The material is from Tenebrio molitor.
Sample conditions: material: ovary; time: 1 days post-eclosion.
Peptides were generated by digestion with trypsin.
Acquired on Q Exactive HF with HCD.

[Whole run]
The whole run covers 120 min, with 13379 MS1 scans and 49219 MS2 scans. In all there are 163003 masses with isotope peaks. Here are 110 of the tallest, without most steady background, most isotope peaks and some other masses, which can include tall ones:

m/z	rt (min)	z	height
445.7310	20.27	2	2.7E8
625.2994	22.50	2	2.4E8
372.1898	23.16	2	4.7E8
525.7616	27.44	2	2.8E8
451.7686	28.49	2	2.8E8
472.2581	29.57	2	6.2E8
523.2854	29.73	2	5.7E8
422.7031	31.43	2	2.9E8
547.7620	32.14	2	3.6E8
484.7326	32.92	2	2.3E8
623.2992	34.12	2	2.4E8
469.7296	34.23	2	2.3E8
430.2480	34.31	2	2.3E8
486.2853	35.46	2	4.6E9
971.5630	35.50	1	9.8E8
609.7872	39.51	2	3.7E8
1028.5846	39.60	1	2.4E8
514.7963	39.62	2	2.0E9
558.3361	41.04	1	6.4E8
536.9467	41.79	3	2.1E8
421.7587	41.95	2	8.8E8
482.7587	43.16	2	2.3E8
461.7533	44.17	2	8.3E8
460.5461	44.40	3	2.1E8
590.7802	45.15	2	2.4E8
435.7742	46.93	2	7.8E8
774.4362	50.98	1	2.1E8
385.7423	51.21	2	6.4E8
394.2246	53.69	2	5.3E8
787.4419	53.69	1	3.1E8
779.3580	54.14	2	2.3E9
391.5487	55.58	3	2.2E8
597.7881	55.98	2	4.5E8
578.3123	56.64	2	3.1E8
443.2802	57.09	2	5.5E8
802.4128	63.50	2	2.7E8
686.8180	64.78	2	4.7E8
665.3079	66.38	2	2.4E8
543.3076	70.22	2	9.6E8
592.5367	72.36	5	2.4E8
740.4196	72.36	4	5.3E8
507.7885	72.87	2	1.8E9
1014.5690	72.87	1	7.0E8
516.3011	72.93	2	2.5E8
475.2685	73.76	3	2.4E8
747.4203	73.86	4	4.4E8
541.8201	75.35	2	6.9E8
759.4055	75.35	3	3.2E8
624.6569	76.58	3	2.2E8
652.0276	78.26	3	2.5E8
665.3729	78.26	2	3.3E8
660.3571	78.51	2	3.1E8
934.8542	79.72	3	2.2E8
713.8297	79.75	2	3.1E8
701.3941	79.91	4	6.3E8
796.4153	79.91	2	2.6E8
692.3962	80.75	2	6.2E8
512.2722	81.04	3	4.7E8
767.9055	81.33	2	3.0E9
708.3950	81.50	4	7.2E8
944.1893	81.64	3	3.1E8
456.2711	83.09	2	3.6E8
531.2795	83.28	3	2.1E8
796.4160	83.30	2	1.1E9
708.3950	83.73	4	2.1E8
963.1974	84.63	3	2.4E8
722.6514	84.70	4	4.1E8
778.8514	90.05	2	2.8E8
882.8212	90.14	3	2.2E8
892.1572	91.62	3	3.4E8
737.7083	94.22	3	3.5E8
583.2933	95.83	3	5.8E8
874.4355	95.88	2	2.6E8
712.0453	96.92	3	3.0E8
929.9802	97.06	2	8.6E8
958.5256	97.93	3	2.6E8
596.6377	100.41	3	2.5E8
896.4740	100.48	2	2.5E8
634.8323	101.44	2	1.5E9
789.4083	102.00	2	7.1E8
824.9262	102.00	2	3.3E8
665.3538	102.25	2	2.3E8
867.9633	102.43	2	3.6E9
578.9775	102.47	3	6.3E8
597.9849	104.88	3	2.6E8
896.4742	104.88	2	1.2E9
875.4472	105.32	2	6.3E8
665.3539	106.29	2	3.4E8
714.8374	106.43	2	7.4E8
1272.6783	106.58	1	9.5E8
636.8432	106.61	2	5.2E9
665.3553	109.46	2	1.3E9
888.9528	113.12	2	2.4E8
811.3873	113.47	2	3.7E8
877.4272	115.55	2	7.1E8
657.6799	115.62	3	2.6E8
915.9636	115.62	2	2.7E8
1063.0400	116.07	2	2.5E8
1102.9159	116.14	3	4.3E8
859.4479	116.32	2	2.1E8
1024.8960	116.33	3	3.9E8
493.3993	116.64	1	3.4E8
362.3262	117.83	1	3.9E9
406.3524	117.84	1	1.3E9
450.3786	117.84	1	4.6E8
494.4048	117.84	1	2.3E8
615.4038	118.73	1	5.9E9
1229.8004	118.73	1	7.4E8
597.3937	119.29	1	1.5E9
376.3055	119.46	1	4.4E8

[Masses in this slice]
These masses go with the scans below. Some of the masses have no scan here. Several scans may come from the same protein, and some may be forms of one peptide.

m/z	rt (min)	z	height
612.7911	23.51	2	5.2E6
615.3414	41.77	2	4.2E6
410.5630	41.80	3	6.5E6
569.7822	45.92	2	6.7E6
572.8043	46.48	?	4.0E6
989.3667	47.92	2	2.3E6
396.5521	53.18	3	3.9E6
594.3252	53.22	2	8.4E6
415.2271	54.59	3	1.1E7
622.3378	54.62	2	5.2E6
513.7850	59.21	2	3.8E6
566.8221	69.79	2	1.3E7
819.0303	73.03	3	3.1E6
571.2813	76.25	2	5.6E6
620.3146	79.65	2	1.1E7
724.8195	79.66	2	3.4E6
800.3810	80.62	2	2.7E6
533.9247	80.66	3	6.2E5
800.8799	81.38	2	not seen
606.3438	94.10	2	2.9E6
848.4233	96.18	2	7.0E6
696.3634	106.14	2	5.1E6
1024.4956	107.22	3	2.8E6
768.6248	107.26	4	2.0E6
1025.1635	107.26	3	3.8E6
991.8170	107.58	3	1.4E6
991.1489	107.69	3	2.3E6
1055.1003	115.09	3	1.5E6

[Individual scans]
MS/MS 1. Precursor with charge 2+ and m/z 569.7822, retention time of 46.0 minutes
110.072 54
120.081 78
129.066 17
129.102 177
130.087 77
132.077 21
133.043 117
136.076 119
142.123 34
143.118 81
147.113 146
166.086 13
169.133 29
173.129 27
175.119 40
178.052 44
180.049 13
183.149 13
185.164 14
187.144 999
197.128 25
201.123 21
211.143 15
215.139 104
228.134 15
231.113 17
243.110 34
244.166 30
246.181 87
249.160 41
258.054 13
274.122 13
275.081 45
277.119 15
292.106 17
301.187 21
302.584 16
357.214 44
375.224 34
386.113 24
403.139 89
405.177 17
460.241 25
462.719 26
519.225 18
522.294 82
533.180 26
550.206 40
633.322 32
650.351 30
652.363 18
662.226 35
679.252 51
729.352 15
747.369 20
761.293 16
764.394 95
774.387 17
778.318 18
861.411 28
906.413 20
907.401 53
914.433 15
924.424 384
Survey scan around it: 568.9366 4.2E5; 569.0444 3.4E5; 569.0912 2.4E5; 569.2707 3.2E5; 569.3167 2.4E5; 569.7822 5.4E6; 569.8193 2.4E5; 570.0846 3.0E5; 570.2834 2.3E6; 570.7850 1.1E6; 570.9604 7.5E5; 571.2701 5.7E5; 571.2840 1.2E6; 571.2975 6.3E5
Proposed peptide: TIC(cam)NQFEVK (99%)
Source protein: small monomeric GTPase (GEV33_004300, A0A8J6HPP0)
Peak annotations:
y1: 147.113
y2: 246.181
y3: 375.224
y4: 522.294
y5: 650.351
y6: 764.394
y7: 924.424
y7^2+: 462.719
b2: 215.139
y1-18: 129.102
y1-17: 130.087
y3-18: 357.214
y5-17: 633.322
y6-17: 747.369
y7-18: 906.413
y7-17: 907.401
b2-18: 197.128
a2: 187.144
internal NQ: 243.110
internal IC(cam): 274.122
internal C(cam)N: 275.081
internal FE: 277.119
internal C(cam)NQ: 403.139
internal QFE: 405.177
internal C(cam)NQF: 550.206
imm(F): 120.081
imm(C(cam)): 133.043

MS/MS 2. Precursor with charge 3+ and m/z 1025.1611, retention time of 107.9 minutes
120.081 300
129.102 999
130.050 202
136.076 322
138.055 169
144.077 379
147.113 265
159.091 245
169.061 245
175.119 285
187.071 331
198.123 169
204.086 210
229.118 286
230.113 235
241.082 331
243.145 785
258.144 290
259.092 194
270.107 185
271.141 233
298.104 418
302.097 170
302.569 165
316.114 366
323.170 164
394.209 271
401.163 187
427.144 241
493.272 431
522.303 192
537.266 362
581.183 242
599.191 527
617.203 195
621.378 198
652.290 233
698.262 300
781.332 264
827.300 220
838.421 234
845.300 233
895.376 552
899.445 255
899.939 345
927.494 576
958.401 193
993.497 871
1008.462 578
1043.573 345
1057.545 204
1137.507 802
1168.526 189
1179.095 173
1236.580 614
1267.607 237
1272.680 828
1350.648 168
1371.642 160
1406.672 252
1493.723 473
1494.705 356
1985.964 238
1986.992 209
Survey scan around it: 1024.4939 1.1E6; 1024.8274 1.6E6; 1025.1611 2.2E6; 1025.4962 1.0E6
Proposed peptide: EGEEGDVEIKPPQAVSGLVELNEDNFEK selected as M+2 (98%)
Source protein: small monomeric GTPase (GEV33_004300, A0A8J6HPP0)
Peak annotations:
y1: 147.113
y4: 537.266
y5: 652.290
y6: 781.332
y7: 895.376
y8: 1008.462
y9: 1137.507
y10: 1236.580
y12: 1406.672
y13: 1493.723
y18: 1985.964
y18^2+: 993.497
y19^2+: 1057.545
b2: 187.071
b3: 316.114
b6: 617.203
b8: 845.300
b9: 958.401
y1-18: 129.102
y2-18: 258.144
b2-18: 169.061
b3-18: 298.104
b4-18: 427.144
b6-18: 599.191
b7-18: 698.262
b8-18: 827.300
internal VE: 229.118
internal EE-18: 241.082
internal EE: 259.092
internal EGD: 302.097
internal PPQ: 323.170
internal PPQA: 394.209
internal EGDV: 401.163
imm(F): 120.081

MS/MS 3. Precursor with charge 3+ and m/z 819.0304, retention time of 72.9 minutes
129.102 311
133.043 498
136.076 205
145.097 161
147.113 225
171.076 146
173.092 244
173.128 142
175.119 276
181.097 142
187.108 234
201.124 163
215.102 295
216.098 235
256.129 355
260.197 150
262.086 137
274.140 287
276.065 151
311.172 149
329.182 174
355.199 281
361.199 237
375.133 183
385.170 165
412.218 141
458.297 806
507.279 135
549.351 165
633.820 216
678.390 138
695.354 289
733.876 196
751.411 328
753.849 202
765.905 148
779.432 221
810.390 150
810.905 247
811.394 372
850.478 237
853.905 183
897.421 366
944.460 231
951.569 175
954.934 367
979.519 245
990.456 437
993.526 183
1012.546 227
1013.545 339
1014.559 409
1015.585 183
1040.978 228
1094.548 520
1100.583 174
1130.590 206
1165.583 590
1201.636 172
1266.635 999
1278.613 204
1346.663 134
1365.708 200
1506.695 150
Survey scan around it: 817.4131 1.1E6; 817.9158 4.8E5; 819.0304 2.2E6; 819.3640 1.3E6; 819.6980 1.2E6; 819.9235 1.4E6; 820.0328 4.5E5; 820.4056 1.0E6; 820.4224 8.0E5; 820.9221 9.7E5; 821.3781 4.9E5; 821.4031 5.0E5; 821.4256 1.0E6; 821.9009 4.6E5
Proposed peptide: VDC(cam)TADSSLC(cam)SEHDVTGYPTLK (99%)
Source protein: small monomeric GTPase (GEV33_004300, A0A8J6HPP0)
Peak annotations:
y1: 147.113
y2: 260.197
y4: 458.297
y6: 678.390
y7: 779.432
y9: 993.526
y10: 1130.590
y12: 1346.663
y13: 1506.695
y13^2+: 753.849
y14^2+: 810.390
y15^2+: 853.905
y16^2+: 897.421
y17^2+: 954.934
y18^2+: 990.456
y19^2+: 1040.978
b2: 215.102
b3: 375.133
y1-18: 129.102
a2: 187.108
imm(C(cam)): 133.043
imm(Y): 136.076
Probable co-eluting peptide: TATVTADEVSDFVKR [z=2] - b2 173.092, y1 175.119, b3 274.140, y4 549.351, y6 751.411, y7 850.478, y8 979.519, y9 1094.548, y10 1165.583, y11 1266.635, y12 1365.708

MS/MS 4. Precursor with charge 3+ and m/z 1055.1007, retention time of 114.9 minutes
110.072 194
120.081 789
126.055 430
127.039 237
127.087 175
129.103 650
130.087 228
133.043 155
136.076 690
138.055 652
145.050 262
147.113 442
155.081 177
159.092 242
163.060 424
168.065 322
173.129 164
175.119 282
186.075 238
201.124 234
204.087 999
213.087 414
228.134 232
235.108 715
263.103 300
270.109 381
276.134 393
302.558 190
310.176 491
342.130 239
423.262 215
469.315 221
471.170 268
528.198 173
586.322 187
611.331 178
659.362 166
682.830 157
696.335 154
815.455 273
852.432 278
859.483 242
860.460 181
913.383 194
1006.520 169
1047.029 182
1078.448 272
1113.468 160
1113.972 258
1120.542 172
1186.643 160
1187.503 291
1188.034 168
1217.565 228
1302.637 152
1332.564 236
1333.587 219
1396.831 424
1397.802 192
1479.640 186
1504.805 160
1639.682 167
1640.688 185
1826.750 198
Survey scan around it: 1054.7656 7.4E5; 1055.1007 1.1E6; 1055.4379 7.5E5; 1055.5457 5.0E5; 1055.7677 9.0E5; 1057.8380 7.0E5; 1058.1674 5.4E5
Proposed peptide: DFGPDEEFASLEGEC(cam)FDYSDHEYIYK selected as M+1 (90%)
Source protein: small monomeric GTPase (GEV33_004300, A0A8J6HPP0)
Peak annotations:
y1: 147.113
y2: 310.176
y3: 423.262
y4: 586.322
y6: 852.432
y9: 1217.565
y10: 1332.564
y11: 1479.640
y12: 1639.682
y14^2+: 913.383
y18^2+: 1113.468
b2: 263.103
y1-18: 129.103
y1-17: 130.087
a2: 235.108
internal GPD: 270.109
internal PDE: 342.130
internal PDEE: 471.170
imm(H): 110.072
imm(F): 120.081
imm(C(cam)): 133.043
imm(Y): 136.076
y18^2+ 13C: 1113.972
y12 13C: 1640.688

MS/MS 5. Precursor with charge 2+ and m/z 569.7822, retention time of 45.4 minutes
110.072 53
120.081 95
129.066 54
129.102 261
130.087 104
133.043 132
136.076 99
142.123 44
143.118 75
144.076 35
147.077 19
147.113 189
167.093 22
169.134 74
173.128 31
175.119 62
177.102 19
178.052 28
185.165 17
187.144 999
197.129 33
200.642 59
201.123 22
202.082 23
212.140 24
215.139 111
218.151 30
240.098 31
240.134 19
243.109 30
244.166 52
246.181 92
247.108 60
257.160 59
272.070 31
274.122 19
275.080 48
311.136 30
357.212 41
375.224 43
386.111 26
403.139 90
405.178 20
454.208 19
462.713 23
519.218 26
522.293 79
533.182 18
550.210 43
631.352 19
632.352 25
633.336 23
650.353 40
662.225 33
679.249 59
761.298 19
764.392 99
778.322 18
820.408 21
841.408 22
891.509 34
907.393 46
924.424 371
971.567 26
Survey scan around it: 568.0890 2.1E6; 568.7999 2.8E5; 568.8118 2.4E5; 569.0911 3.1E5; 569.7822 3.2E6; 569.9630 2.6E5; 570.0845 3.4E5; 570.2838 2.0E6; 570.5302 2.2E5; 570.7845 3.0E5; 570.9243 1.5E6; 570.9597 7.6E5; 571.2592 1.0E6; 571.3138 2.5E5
The same precursor as scan 1. Shared peaks include that scan's y1, y2, y3, y4, y5, y6, y7 and y7^2+.
Proposed peptide: TIC(cam)NQFEVK (99%)
Source protein: small monomeric GTPase (GEV33_004300, A0A8J6HPP0)
Peak annotations:
y1: 147.113
y2: 246.181
y3: 375.224
y4: 522.293
y5: 650.353
y6: 764.392
y7: 924.424
y7^2+: 462.713
b2: 215.139
y1-18: 129.102
y1-17: 130.087
y3-18: 357.212
y7-17: 907.393
y7-17^2+: 454.208
b2-18: 197.129
a2: 187.144
internal NQ: 243.109
internal IC(cam): 274.122
internal C(cam)N: 275.080
internal C(cam)NQ: 403.139
internal QFE: 405.178
internal NQFE: 519.218
internal C(cam)NQF: 550.210
imm(F): 120.081
imm(C(cam)): 133.043

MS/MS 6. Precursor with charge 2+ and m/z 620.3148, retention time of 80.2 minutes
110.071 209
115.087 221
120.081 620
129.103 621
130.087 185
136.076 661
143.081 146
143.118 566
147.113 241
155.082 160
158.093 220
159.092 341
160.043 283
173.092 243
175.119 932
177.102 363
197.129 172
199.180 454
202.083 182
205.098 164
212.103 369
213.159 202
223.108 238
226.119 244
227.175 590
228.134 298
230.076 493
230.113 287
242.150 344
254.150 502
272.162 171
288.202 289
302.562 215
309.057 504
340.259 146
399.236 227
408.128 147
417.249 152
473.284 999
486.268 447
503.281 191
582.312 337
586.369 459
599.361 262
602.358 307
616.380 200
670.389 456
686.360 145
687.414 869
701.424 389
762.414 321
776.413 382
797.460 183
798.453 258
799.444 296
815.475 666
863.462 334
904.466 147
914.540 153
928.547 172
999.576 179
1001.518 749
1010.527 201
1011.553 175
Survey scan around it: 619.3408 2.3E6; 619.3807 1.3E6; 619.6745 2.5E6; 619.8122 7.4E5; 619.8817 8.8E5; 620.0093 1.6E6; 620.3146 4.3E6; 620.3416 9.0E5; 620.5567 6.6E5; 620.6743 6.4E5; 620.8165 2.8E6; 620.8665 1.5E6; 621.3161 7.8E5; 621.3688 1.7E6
Proposed peptide: no reliable match
Seems to contain ions of: ATVLLTQQPQC(cam)TQVLR [z=3] - b2 173.092, y1 175.119, b3 272.162, y2 288.202, y5 616.380, y6 776.413, y7 904.466, y8 1001.518

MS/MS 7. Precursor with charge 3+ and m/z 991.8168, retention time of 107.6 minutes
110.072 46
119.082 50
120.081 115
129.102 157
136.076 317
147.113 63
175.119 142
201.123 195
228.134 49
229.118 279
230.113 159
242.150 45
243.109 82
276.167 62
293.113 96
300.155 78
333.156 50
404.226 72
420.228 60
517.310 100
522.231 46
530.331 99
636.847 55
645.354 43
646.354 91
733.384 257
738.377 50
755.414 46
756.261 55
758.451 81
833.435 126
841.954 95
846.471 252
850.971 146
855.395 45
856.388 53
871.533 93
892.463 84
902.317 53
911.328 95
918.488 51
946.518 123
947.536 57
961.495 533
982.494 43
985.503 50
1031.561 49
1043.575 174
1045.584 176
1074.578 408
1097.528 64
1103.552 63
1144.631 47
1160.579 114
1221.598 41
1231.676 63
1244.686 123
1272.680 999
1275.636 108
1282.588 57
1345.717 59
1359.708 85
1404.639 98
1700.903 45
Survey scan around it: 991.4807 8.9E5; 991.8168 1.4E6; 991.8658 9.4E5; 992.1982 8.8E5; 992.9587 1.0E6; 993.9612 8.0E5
Proposed peptide: VEATETFNKFDSN(deam)QDGLIDLSELQTR selected as M+2 (60%) or VEATETFNKFDSNQ(deam)DGLIDLSELQTR selected as M+2 (15%) or VEATETFNKFDSNQDGLIDLSELQTR selected as M+3 (10%) or VEATETFN(deam)KFDSNQDGLIDLSELQTR selected as M+2 (5%)
The extra dalton could be deamidation or an isotope peak.
Source protein: small monomeric GTPase (GEV33_004300, A0A8J6HPP0)
Peak annotations for the first candidate:
y1: 175.119
y2: 276.167
y3: 404.226
y4: 517.310
y5: 646.354
y6: 733.384
y7: 846.471
y8: 961.495
y9: 1074.578
y11: 1244.686
y12: 1359.708
y19^2+: 1097.528
y21^2+: 1221.598
b2: 229.118
b3: 300.155
b11: 1282.588
a2: 201.123
imm(F): 120.081

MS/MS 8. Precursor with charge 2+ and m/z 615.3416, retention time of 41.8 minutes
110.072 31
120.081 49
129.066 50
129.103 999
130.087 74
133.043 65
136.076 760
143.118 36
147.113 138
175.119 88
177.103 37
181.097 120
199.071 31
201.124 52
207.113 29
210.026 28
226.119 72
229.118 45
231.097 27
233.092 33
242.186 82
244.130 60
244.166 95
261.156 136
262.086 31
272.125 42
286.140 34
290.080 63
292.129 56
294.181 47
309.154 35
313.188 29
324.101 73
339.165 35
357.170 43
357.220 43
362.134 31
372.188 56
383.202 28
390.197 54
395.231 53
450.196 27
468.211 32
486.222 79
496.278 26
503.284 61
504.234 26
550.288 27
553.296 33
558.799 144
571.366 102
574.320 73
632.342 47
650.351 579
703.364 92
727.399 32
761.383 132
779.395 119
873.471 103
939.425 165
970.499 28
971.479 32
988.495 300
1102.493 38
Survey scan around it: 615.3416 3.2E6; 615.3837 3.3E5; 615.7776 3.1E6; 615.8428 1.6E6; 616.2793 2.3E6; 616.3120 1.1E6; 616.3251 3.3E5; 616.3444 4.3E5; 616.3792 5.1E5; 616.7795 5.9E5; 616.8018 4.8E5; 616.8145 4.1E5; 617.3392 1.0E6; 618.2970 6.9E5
Proposed peptide: LKDGIEALENK (99%)
Source protein: small monomeric GTPase (GEV33_004300, A0A8J6HPP0)
Peak annotations:
y1: 147.113
y2: 261.156
y3: 390.197
y4: 503.284
y5: 574.320
y6: 703.364
y8: 873.471
y9: 988.495
y10^2+: 558.799
b2: 242.186
b7: 727.399
y1-18: 129.103
y1-17: 130.087
y2-17: 244.130
y3-18: 372.188
y10-17^2+: 550.288
internal DGI: 286.140

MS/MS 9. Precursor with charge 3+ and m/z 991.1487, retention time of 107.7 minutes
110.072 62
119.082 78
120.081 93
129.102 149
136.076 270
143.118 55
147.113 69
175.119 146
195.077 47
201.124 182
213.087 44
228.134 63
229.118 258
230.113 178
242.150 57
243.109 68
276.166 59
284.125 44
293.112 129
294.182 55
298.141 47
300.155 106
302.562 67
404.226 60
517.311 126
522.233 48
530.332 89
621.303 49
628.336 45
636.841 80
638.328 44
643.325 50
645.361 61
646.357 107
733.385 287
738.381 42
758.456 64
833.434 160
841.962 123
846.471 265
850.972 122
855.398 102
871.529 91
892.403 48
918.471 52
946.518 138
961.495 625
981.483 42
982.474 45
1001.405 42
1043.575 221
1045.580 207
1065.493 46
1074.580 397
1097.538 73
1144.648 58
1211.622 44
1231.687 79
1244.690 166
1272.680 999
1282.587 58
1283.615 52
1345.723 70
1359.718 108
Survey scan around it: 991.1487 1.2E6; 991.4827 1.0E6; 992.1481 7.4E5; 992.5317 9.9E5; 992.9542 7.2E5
Proposed peptide: VEATETFNKFDSNQDGLIDLSELQTR selected as M+1 (65%) or VEATETFNKFDSN(deam)QDGLIDLSELQTR (25%) or VEATETFNKFDSNQ(deam)DGLIDLSELQTR (5%)
The extra dalton could be deamidation or an isotope peak.
Source protein: small monomeric GTPase (GEV33_004300, A0A8J6HPP0)
Peak annotations for the first candidate:
y1: 175.119
y2: 276.166
y3: 404.226
y4: 517.311
y5: 646.357
y6: 733.385
y7: 846.471
y8: 961.495
y9: 1074.580
y11: 1244.690
y12: 1359.718
b2: 229.118
b3: 300.155
b8: 892.403
b11: 1282.587
y5-18: 628.336
a2: 201.124
imm(F): 120.081

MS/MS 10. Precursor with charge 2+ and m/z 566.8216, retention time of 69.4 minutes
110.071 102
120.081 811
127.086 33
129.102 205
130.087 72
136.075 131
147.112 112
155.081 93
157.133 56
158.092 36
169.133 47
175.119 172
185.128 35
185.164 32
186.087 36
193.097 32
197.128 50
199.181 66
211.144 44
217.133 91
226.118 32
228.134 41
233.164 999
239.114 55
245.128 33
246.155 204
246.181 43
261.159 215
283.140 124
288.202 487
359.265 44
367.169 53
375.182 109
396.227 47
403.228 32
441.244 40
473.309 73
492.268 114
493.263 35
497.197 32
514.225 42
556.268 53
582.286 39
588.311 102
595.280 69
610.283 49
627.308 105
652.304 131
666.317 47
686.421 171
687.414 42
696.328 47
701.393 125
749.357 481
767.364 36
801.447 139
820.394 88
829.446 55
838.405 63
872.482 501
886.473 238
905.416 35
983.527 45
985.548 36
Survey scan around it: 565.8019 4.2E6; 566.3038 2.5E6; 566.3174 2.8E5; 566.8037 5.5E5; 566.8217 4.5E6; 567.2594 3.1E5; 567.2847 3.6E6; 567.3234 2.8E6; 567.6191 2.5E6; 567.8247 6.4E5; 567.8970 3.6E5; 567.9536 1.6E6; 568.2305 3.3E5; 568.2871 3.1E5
Proposed peptide: FIADGGVNIVK (99%)
Source protein: small monomeric GTPase (GEV33_004300, A0A8J6HPP0)
Peak annotations:
y1: 147.112
y2: 246.181
y3: 359.265
y4: 473.309
y7: 686.421
y8: 801.447
y9: 872.482
b2: 261.159
y1-18: 129.102
y1-17: 130.087
a2: 233.164
internal IA-28: 157.133
internal IA: 185.128
internal NI: 228.134
imm(F): 120.081

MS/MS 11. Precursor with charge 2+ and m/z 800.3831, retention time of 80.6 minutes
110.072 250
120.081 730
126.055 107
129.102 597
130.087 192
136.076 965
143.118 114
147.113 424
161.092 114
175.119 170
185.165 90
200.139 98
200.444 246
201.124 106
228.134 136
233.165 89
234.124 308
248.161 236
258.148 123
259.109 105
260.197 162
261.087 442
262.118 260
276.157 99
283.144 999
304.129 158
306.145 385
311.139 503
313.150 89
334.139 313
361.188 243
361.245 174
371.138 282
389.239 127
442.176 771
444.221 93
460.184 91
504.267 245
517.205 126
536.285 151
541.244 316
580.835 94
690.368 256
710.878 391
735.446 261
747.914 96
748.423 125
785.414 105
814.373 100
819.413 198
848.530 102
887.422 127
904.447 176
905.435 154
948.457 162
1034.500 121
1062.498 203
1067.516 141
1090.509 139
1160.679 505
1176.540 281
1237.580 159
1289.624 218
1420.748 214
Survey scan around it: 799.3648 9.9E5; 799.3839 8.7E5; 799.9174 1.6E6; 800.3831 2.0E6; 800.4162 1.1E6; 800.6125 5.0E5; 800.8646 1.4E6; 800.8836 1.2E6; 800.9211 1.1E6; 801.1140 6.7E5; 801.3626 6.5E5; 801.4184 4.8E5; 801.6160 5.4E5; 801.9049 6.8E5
Proposed peptide: YFLNNEESVDLEK (99%)
Source protein: small monomeric GTPase (GEV33_004300, A0A8J6HPP0)
Peak annotations:
y1: 147.113
y2: 276.157
y3: 389.239
y4: 504.267
y6: 690.368
y7: 819.413
y8: 948.457
y9: 1062.498
y10: 1176.540
y11: 1289.624
b2: 311.139
y1-18: 129.102
y1-17: 130.087
y2-18: 258.148
a2: 283.144
imm(F): 120.081
imm(Y): 136.076

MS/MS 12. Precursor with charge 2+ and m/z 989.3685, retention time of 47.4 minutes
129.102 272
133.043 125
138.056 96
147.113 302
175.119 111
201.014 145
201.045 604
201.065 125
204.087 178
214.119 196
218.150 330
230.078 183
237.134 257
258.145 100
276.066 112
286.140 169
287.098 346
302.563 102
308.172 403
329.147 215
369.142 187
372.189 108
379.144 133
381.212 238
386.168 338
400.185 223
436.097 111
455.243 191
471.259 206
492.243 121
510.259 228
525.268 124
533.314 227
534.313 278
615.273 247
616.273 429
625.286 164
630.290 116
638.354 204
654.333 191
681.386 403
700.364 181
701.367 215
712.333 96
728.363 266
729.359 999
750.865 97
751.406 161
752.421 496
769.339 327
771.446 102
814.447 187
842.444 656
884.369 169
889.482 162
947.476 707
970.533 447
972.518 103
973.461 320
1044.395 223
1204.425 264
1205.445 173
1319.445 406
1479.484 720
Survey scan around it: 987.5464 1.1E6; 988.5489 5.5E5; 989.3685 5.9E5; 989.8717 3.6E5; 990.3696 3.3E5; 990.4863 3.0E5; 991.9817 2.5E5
Proposed peptide: VNDGIC(cam)DC(cam)C(cam)DGSDEYAK (99%)
Source protein: small monomeric GTPase (GEV33_004300, A0A8J6HPP0)
Peak annotations:
y1: 147.113
y2: 218.150
y3: 381.212
y4: 510.259
y5: 625.286
y7: 769.339
y8: 884.369
y9: 1044.395
y10: 1204.425
y11: 1319.445
y12: 1479.484
b2: 214.119
b3: 329.147
b4: 386.168
y1-18: 129.102
y4-18: 492.243
b4-17: 369.142
internal DGI: 286.140
internal NDG: 287.098
internal NDGI: 400.185
internal C(cam)DC(cam): 436.097
imm(C(cam)): 133.043

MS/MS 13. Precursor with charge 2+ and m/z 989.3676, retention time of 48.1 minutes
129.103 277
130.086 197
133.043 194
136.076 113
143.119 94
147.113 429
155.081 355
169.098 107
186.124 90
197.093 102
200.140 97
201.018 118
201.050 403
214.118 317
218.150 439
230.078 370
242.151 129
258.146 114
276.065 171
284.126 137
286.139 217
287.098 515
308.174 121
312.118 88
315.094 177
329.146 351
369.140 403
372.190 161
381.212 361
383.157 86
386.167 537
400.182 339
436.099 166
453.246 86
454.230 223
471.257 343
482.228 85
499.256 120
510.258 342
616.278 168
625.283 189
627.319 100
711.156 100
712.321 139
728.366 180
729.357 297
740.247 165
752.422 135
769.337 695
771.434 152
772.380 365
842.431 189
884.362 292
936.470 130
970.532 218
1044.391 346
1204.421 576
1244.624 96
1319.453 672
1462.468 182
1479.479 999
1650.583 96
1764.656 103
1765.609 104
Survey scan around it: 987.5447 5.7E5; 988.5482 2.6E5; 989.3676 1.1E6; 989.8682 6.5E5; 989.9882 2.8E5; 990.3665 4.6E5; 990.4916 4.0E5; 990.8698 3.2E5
The same precursor as scan 12. The peaks in common include scan 12's y4, y5, y7, y8, y9, y10, y11 and y12.
Proposed peptide: VNDGIC(cam)DC(cam)C(cam)DGSDEYAK (99%)
Source protein: small monomeric GTPase (GEV33_004300, A0A8J6HPP0)
Peak annotations:
y1: 147.113
y2: 218.150
y3: 381.212
y4: 510.258
y5: 625.283
y6: 712.321
y7: 769.337
y8: 884.362
y9: 1044.391
y10: 1204.421
y11: 1319.453
y12: 1479.479
y12^2+: 740.247
b2: 214.118
b3: 329.146
b4: 386.167
b5: 499.256
y1-18: 129.103
y1-17: 130.086
y2-18: 200.140
y12-17: 1462.468
b2-17: 197.093
b3-17: 312.118
b4-17: 369.140
b5-17: 482.228
a2: 186.124
a5: 471.257
internal ND: 230.078
internal C(cam)D: 276.065
internal DGI: 286.139
internal NDG: 287.098
internal NDGI: 400.182
internal C(cam)DC(cam): 436.099
imm(C(cam)): 133.043
imm(Y): 136.076

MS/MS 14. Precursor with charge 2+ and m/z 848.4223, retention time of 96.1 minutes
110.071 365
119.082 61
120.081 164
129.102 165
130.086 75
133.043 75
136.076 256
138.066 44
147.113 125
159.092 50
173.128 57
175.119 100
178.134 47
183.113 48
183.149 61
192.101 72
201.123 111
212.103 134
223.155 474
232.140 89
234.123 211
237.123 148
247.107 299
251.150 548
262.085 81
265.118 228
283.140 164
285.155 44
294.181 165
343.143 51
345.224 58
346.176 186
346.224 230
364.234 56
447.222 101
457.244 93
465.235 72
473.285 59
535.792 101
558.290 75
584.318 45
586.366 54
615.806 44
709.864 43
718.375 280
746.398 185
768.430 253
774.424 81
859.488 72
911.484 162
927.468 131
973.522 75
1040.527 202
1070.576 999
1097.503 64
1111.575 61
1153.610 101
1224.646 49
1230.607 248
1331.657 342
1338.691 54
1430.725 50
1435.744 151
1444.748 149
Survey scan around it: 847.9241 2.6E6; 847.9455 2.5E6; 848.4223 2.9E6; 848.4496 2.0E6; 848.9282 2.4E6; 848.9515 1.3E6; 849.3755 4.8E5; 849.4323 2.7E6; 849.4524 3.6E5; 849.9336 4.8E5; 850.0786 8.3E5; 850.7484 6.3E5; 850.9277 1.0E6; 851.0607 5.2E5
Proposed peptide: YTVTC(cam)PNIC(cam)LQLGR selected as M+1 (99%)
Source protein: small monomeric GTPase (GEV33_004300, A0A8J6HPP0)
Peak annotations:
y1: 175.119
y2: 232.140
y3: 345.224
y4: 473.285
y5: 586.366
y6: 746.398
y7: 859.488
y8: 973.522
y9: 1070.576
y9^2+: 535.792
y10: 1230.607
y10^2+: 615.806
y11: 1331.657
y12: 1430.725
b2: 265.118
b4: 465.235
b2-18: 247.107
b3-18: 346.176
b4-18: 447.222
a2: 237.123
imm(C(cam)): 133.043
imm(Y): 136.076

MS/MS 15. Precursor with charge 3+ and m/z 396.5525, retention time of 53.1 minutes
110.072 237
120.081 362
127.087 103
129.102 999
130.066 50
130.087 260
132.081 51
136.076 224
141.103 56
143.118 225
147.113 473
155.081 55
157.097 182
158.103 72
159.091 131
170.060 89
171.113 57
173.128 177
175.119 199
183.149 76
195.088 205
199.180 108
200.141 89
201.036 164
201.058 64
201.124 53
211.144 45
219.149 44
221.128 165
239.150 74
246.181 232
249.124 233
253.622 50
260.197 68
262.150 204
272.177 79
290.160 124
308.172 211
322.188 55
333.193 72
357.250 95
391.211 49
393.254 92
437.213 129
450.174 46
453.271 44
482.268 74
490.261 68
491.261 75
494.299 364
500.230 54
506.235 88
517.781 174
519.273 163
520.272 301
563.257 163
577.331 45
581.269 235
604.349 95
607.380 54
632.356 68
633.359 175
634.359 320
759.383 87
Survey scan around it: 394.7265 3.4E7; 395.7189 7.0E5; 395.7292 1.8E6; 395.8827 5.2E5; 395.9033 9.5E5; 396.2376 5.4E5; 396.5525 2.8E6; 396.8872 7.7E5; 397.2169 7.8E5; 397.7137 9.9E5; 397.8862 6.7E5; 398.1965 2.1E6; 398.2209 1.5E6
Proposed peptide: HGIESGITFVK (99%)
Source protein: small monomeric GTPase (GEV33_004300, A0A8J6HPP0)
Peak annotations:
y1: 147.113
y2: 246.181
y3: 393.254
y4: 494.299
y5: 607.380
b2: 195.088
b3: 308.172
b4: 437.213
b6: 581.269
y1-18: 129.102
y1-17: 130.087
b3-18: 290.160
b5-18: 506.235
b5-18^2+: 253.622
b6-18: 563.257
imm(H): 110.072
imm(F): 120.081

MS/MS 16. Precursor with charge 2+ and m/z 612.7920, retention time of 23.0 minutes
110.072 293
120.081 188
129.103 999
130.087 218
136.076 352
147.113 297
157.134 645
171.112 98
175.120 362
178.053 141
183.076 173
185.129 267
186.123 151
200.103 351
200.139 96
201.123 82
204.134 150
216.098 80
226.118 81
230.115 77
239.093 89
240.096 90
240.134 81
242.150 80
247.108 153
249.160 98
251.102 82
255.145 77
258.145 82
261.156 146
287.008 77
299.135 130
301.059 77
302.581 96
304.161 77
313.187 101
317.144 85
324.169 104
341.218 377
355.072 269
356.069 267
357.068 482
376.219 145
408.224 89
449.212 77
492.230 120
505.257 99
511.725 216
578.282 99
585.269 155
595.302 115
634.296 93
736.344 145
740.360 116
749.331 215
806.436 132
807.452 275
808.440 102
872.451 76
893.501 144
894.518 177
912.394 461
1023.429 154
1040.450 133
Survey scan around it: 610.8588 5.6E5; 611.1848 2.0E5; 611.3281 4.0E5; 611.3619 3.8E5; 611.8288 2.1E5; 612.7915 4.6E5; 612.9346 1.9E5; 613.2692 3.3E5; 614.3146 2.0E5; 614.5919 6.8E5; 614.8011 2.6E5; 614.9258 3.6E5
Proposed peptide: ALQYDEETQK (99%)
Source protein: small monomeric GTPase (GEV33_004300, A0A8J6HPP0)
Peak annotations:
y1: 147.113
y3: 376.219
y4: 505.257
y6: 749.331
y7: 912.394
y8: 1040.450
b2: 185.129
b3: 313.187
y1-18: 129.103
y1-17: 130.087
y2-17: 258.145
y8-17: 1023.429
y8-18^2+: 511.725
a2: 157.134
imm(Y): 136.076

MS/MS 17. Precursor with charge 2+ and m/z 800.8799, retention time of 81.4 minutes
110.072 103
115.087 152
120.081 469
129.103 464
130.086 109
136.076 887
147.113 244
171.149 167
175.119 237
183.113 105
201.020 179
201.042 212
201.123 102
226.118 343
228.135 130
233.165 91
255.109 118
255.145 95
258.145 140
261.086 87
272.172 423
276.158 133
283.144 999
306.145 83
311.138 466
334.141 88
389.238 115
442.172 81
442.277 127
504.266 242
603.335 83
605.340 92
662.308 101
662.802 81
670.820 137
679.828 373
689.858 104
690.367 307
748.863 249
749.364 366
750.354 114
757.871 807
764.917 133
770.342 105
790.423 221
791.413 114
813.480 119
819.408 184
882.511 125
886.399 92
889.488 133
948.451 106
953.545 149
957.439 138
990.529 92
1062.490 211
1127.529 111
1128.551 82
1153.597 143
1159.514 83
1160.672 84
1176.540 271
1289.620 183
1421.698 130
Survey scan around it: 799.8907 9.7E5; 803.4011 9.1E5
Proposed peptide: YFLNNEESVDLEK selected as M+1 (99%)
Source protein: small monomeric GTPase (GEV33_004300, A0A8J6HPP0)
Peak annotations:
y1: 147.113
y2: 276.158
y3: 389.238
y4: 504.266
y5: 603.335
y6: 690.367
y7: 819.408
y8: 948.451
y9: 1062.490
y10: 1176.540
y11: 1289.620
b2: 311.138
y1-18: 129.103
y1-17: 130.086
y2-18: 258.145
y10-17: 1159.514
a2: 283.144
internal LN: 228.135
imm(F): 120.081
imm(Y): 136.076

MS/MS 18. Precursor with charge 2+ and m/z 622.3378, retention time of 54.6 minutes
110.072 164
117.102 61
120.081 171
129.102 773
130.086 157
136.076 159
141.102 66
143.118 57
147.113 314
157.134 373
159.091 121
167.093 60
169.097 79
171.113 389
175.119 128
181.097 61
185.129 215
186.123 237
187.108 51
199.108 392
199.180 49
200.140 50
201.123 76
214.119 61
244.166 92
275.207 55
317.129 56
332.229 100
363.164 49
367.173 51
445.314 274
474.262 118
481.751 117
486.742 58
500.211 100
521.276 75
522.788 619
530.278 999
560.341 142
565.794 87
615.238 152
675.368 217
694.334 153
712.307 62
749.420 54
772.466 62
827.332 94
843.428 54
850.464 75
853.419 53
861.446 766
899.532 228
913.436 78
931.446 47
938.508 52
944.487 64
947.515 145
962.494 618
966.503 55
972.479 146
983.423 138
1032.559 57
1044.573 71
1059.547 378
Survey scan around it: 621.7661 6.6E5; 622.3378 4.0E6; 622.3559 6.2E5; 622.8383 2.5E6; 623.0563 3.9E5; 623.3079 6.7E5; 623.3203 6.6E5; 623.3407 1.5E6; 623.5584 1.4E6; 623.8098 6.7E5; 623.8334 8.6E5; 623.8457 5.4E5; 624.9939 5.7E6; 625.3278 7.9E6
Proposed peptide: LAPTWDDLGKK (99%)
Source protein: small monomeric GTPase (GEV33_004300, A0A8J6HPP0)
Peak annotations:
y1: 147.113
y2: 275.207
y3: 332.229
y4: 445.314
y5: 560.341
y6: 675.368
y7: 861.446
y8: 962.494
y8^2+: 481.751
y9: 1059.547
y9^2+: 530.278
y10^2+: 565.794
b2: 185.129
y1-18: 129.102
y1-17: 130.086
y7-18: 843.428
y8-18: 944.487
y9-18^2+: 521.276
a2: 157.134
internal AP-28: 141.102
internal LG-28: 143.118
internal AP: 169.097
internal LG: 171.113
internal PT-18: 181.097
internal GK: 186.123
internal PT: 199.108
internal PTWD: 500.211
internal PTWDD: 615.238
imm(W): 159.091

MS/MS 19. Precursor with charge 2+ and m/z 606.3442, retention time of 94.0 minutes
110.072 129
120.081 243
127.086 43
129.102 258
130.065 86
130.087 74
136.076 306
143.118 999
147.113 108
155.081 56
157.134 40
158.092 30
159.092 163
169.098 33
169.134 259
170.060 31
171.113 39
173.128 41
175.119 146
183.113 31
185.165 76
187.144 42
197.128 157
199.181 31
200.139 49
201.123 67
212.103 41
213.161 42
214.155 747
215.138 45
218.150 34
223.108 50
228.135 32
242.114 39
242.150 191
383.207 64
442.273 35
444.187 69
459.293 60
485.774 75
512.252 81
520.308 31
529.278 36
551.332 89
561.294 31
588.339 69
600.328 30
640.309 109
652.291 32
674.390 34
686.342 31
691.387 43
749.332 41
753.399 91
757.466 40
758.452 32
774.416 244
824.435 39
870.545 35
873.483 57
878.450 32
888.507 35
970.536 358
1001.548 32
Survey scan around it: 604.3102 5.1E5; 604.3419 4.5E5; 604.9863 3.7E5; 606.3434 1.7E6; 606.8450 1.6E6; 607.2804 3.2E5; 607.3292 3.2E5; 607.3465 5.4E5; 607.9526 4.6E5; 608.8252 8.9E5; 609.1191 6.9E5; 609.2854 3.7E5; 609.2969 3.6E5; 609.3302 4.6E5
Proposed peptide: (cam)-LAPVWEQLAK (85%)
Source protein: small monomeric GTPase (GEV33_004300, A0A8J6HPP0)
Peak annotations:
y1: 147.113
y2: 218.150
y4: 459.293
y5: 588.339
y6: 774.416
y7: 873.483
y8: 970.536
y8^2+: 485.774
b1: 171.113
b2: 242.150
b6: 753.399
y1-18: 129.102
y1-17: 130.087
y2-18: 200.139
y2-17: 201.123
a1: 143.118
a2: 214.155
internal AP: 169.098
internal PV-28: 169.134
internal PV: 197.128
internal PVW: 383.207
internal WEQ: 444.187
internal PVWE: 512.252
internal PVWEQ: 640.309
imm(W): 159.092

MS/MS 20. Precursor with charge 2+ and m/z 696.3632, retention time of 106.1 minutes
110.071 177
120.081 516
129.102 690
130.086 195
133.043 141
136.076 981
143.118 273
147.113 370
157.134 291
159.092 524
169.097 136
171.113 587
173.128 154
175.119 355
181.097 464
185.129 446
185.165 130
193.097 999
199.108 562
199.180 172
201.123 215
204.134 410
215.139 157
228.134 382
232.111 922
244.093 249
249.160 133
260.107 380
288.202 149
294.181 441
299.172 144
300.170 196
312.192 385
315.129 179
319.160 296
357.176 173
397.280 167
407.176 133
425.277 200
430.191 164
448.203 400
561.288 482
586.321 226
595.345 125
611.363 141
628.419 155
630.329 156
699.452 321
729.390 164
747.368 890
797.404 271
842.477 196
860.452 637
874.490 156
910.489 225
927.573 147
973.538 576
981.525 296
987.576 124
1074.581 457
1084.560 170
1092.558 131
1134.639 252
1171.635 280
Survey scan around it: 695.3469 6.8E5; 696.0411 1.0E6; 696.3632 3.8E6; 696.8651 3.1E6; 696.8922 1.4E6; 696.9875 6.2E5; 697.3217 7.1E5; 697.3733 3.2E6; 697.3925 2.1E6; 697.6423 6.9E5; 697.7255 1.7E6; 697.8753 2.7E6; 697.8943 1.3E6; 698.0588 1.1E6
Proposed peptide: GYPTLLWIEDGK (99%)
Source protein: small monomeric GTPase (GEV33_004300, A0A8J6HPP0)
Peak annotations:
y1: 147.113
y2: 204.134
y3: 319.160
y4: 448.203
y5: 561.288
y6: 747.368
y7: 860.452
y8: 973.538
y9: 1074.581
y10: 1171.635
y10^2+: 586.321
y1-18: 129.102
y1-17: 130.086
y4-18: 430.191
a2: 193.097
internal PTL-18: 294.181
internal PTL: 312.192
internal PTLL: 425.277
imm(Y): 136.076
imm(W): 159.092

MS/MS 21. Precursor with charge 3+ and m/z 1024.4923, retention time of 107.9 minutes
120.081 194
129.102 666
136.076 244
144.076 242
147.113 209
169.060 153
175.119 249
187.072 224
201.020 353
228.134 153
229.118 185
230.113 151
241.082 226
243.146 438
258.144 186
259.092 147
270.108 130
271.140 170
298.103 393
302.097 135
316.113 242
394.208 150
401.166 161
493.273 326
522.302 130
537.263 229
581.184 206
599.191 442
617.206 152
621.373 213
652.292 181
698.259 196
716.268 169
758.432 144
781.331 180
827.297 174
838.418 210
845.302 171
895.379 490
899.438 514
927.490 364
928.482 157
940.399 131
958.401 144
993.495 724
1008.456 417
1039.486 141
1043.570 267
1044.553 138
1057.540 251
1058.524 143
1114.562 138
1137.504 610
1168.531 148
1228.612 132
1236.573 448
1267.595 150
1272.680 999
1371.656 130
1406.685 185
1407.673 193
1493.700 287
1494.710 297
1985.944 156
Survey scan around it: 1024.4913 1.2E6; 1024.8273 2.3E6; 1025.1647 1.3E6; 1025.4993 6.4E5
Proposed peptide: EGEEGDVEIKPPQAVSGLVELNEDNFEK (99%)
Source protein: small monomeric GTPase (GEV33_004300, A0A8J6HPP0)
Peak annotations:
y1: 147.113
y4: 537.263
y5: 652.292
y6: 781.331
y7: 895.379
y8: 1008.456
y9: 1137.504
y10: 1236.573
y12: 1406.685
y13: 1493.700
y18: 1985.944
y18^2+: 993.495
y19^2+: 1057.540
b2: 187.072
b3: 316.113
b6: 617.206
b7: 716.268
b8: 845.302
b9: 958.401
y1-18: 129.102
y2-18: 258.144
b2-18: 169.060
b3-18: 298.103
b6-18: 599.191
b7-18: 698.259
b8-18: 827.297
b9-18: 940.399
internal LN: 228.134
internal VE: 229.118
internal EE-18: 241.082
internal EE: 259.092
internal EGD: 302.097
internal PPQA: 394.208
internal EGDV: 401.166
internal PPQAV: 493.273
imm(F): 120.081
y13 13C: 1494.710

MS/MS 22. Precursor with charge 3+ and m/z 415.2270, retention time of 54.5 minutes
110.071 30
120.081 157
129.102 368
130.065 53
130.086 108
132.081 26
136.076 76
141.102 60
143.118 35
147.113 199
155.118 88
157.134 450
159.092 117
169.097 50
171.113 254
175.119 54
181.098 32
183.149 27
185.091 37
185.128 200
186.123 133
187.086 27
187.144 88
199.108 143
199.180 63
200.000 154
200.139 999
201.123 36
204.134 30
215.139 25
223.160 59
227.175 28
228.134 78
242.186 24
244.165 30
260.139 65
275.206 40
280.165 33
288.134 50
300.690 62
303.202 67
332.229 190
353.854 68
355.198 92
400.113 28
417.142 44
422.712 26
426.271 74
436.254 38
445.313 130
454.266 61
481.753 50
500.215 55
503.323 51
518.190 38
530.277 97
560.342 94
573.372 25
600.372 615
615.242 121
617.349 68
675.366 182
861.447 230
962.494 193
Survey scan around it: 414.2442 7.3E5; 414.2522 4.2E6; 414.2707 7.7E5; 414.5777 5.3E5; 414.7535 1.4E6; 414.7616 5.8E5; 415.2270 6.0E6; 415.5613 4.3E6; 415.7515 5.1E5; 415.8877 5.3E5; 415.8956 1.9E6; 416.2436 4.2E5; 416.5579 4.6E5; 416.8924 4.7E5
Same neutral mass as scan 18, in a different charge state and at about the same time. Recurring here: that scan's y3, y4, y5, y6, y7, y8, y8^2+ and y9^2+.
Proposed peptide: LAPTWDDLGKK (99%)
Source protein: small monomeric GTPase (GEV33_004300, A0A8J6HPP0)
Peak annotations:
y1: 147.113
y2: 275.206
y3: 332.229
y4: 445.313
y4^2+: 223.160
y5: 560.342
y6: 675.366
y7: 861.447
y8: 962.494
y8^2+: 481.753
y9^2+: 530.277
y9^3+: 353.854
b2: 185.128
y1-18: 129.102
y1-17: 130.086
y7-17^2+: 422.712
a2: 157.134
internal WDD: 417.142
internal PTWD: 500.215
internal TWDD: 518.190
internal PTWDD: 615.242
imm(W): 159.092

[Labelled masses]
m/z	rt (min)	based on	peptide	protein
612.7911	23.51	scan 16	ALQYDEETQK	small monomeric GTPase (A0A8J6HPP0)
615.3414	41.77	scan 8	LKDGIEALENK	small monomeric GTPase (A0A8J6HPP0)
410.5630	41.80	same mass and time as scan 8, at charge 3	LKDGIEALENK	small monomeric GTPase (A0A8J6HPP0)
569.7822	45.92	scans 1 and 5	TIC(cam)NQFEVK	small monomeric GTPase (A0A8J6HPP0)
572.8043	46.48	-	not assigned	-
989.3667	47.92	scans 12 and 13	VNDGIC(cam)DC(cam)C(cam)DGSDEYAK	small monomeric GTPase (A0A8J6HPP0)
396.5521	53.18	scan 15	HGIESGITFVK	small monomeric GTPase (A0A8J6HPP0)
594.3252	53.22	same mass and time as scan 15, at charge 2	HGIESGITFVK	small monomeric GTPase (A0A8J6HPP0)
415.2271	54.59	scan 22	LAPTWDDLGKK	small monomeric GTPase (A0A8J6HPP0)
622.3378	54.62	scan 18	LAPTWDDLGKK	small monomeric GTPase (A0A8J6HPP0)
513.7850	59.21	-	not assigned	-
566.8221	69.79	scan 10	FIADGGVNIVK	small monomeric GTPase (A0A8J6HPP0)
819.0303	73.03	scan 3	VDC(cam)TADSSLC(cam)SEHDVTGYPTLK	small monomeric GTPase (A0A8J6HPP0)
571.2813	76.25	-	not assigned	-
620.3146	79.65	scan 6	not assigned	-
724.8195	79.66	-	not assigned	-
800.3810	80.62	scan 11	YFLNNEESVDLEK	small monomeric GTPase (A0A8J6HPP0)
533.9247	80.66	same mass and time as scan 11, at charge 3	YFLNNEESVDLEK	small monomeric GTPase (A0A8J6HPP0)
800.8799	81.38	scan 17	YFLNNEESVDLEK selected as M+1	small monomeric GTPase (A0A8J6HPP0)
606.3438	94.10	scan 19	(cam)-LAPVWEQLAK	small monomeric GTPase (A0A8J6HPP0)
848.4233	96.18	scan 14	YTVTC(cam)PNIC(cam)LQLGR selected as M+1	small monomeric GTPase (A0A8J6HPP0)
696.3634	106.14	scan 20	GYPTLLWIEDGK	small monomeric GTPase (A0A8J6HPP0)
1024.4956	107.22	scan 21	EGEEGDVEIKPPQAVSGLVELNEDNFEK	small monomeric GTPase (A0A8J6HPP0)
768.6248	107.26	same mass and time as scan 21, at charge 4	EGEEGDVEIKPPQAVSGLVELNEDNFEK	small monomeric GTPase (A0A8J6HPP0)
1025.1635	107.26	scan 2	EGEEGDVEIKPPQAVSGLVELNEDNFEK selected as M+2	small monomeric GTPase (A0A8J6HPP0)
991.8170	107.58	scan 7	VEATETFNKFDSN(deam)QDGLIDLSELQTR selected as M+2 (uncertain)	small monomeric GTPase (A0A8J6HPP0)
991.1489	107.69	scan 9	VEATETFNKFDSNQDGLIDLSELQTR selected as M+1 (uncertain)	small monomeric GTPase (A0A8J6HPP0)
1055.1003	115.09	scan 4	DFGPDEEFASLEGEC(cam)FDYSDHEYIYK selected as M+1	small monomeric GTPase (A0A8J6HPP0)

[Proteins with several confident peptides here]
- Scans 1, 2, 3, 4, 5, 7, 8, 9, 10, 11, 12, 13, 14, 15, 16, 17, 18, 19, 20, 21 and 22: 15 peptides of small monomeric GTPase (GEV33_004300, A0A8J6HPP0). These scans cover residues 77-107, 165-175, 201-226, 244-256, 331-340, 376-401, 488-509, 540-567, 589-598, 618-638, 690-700 and 712-733 of its 927 residues.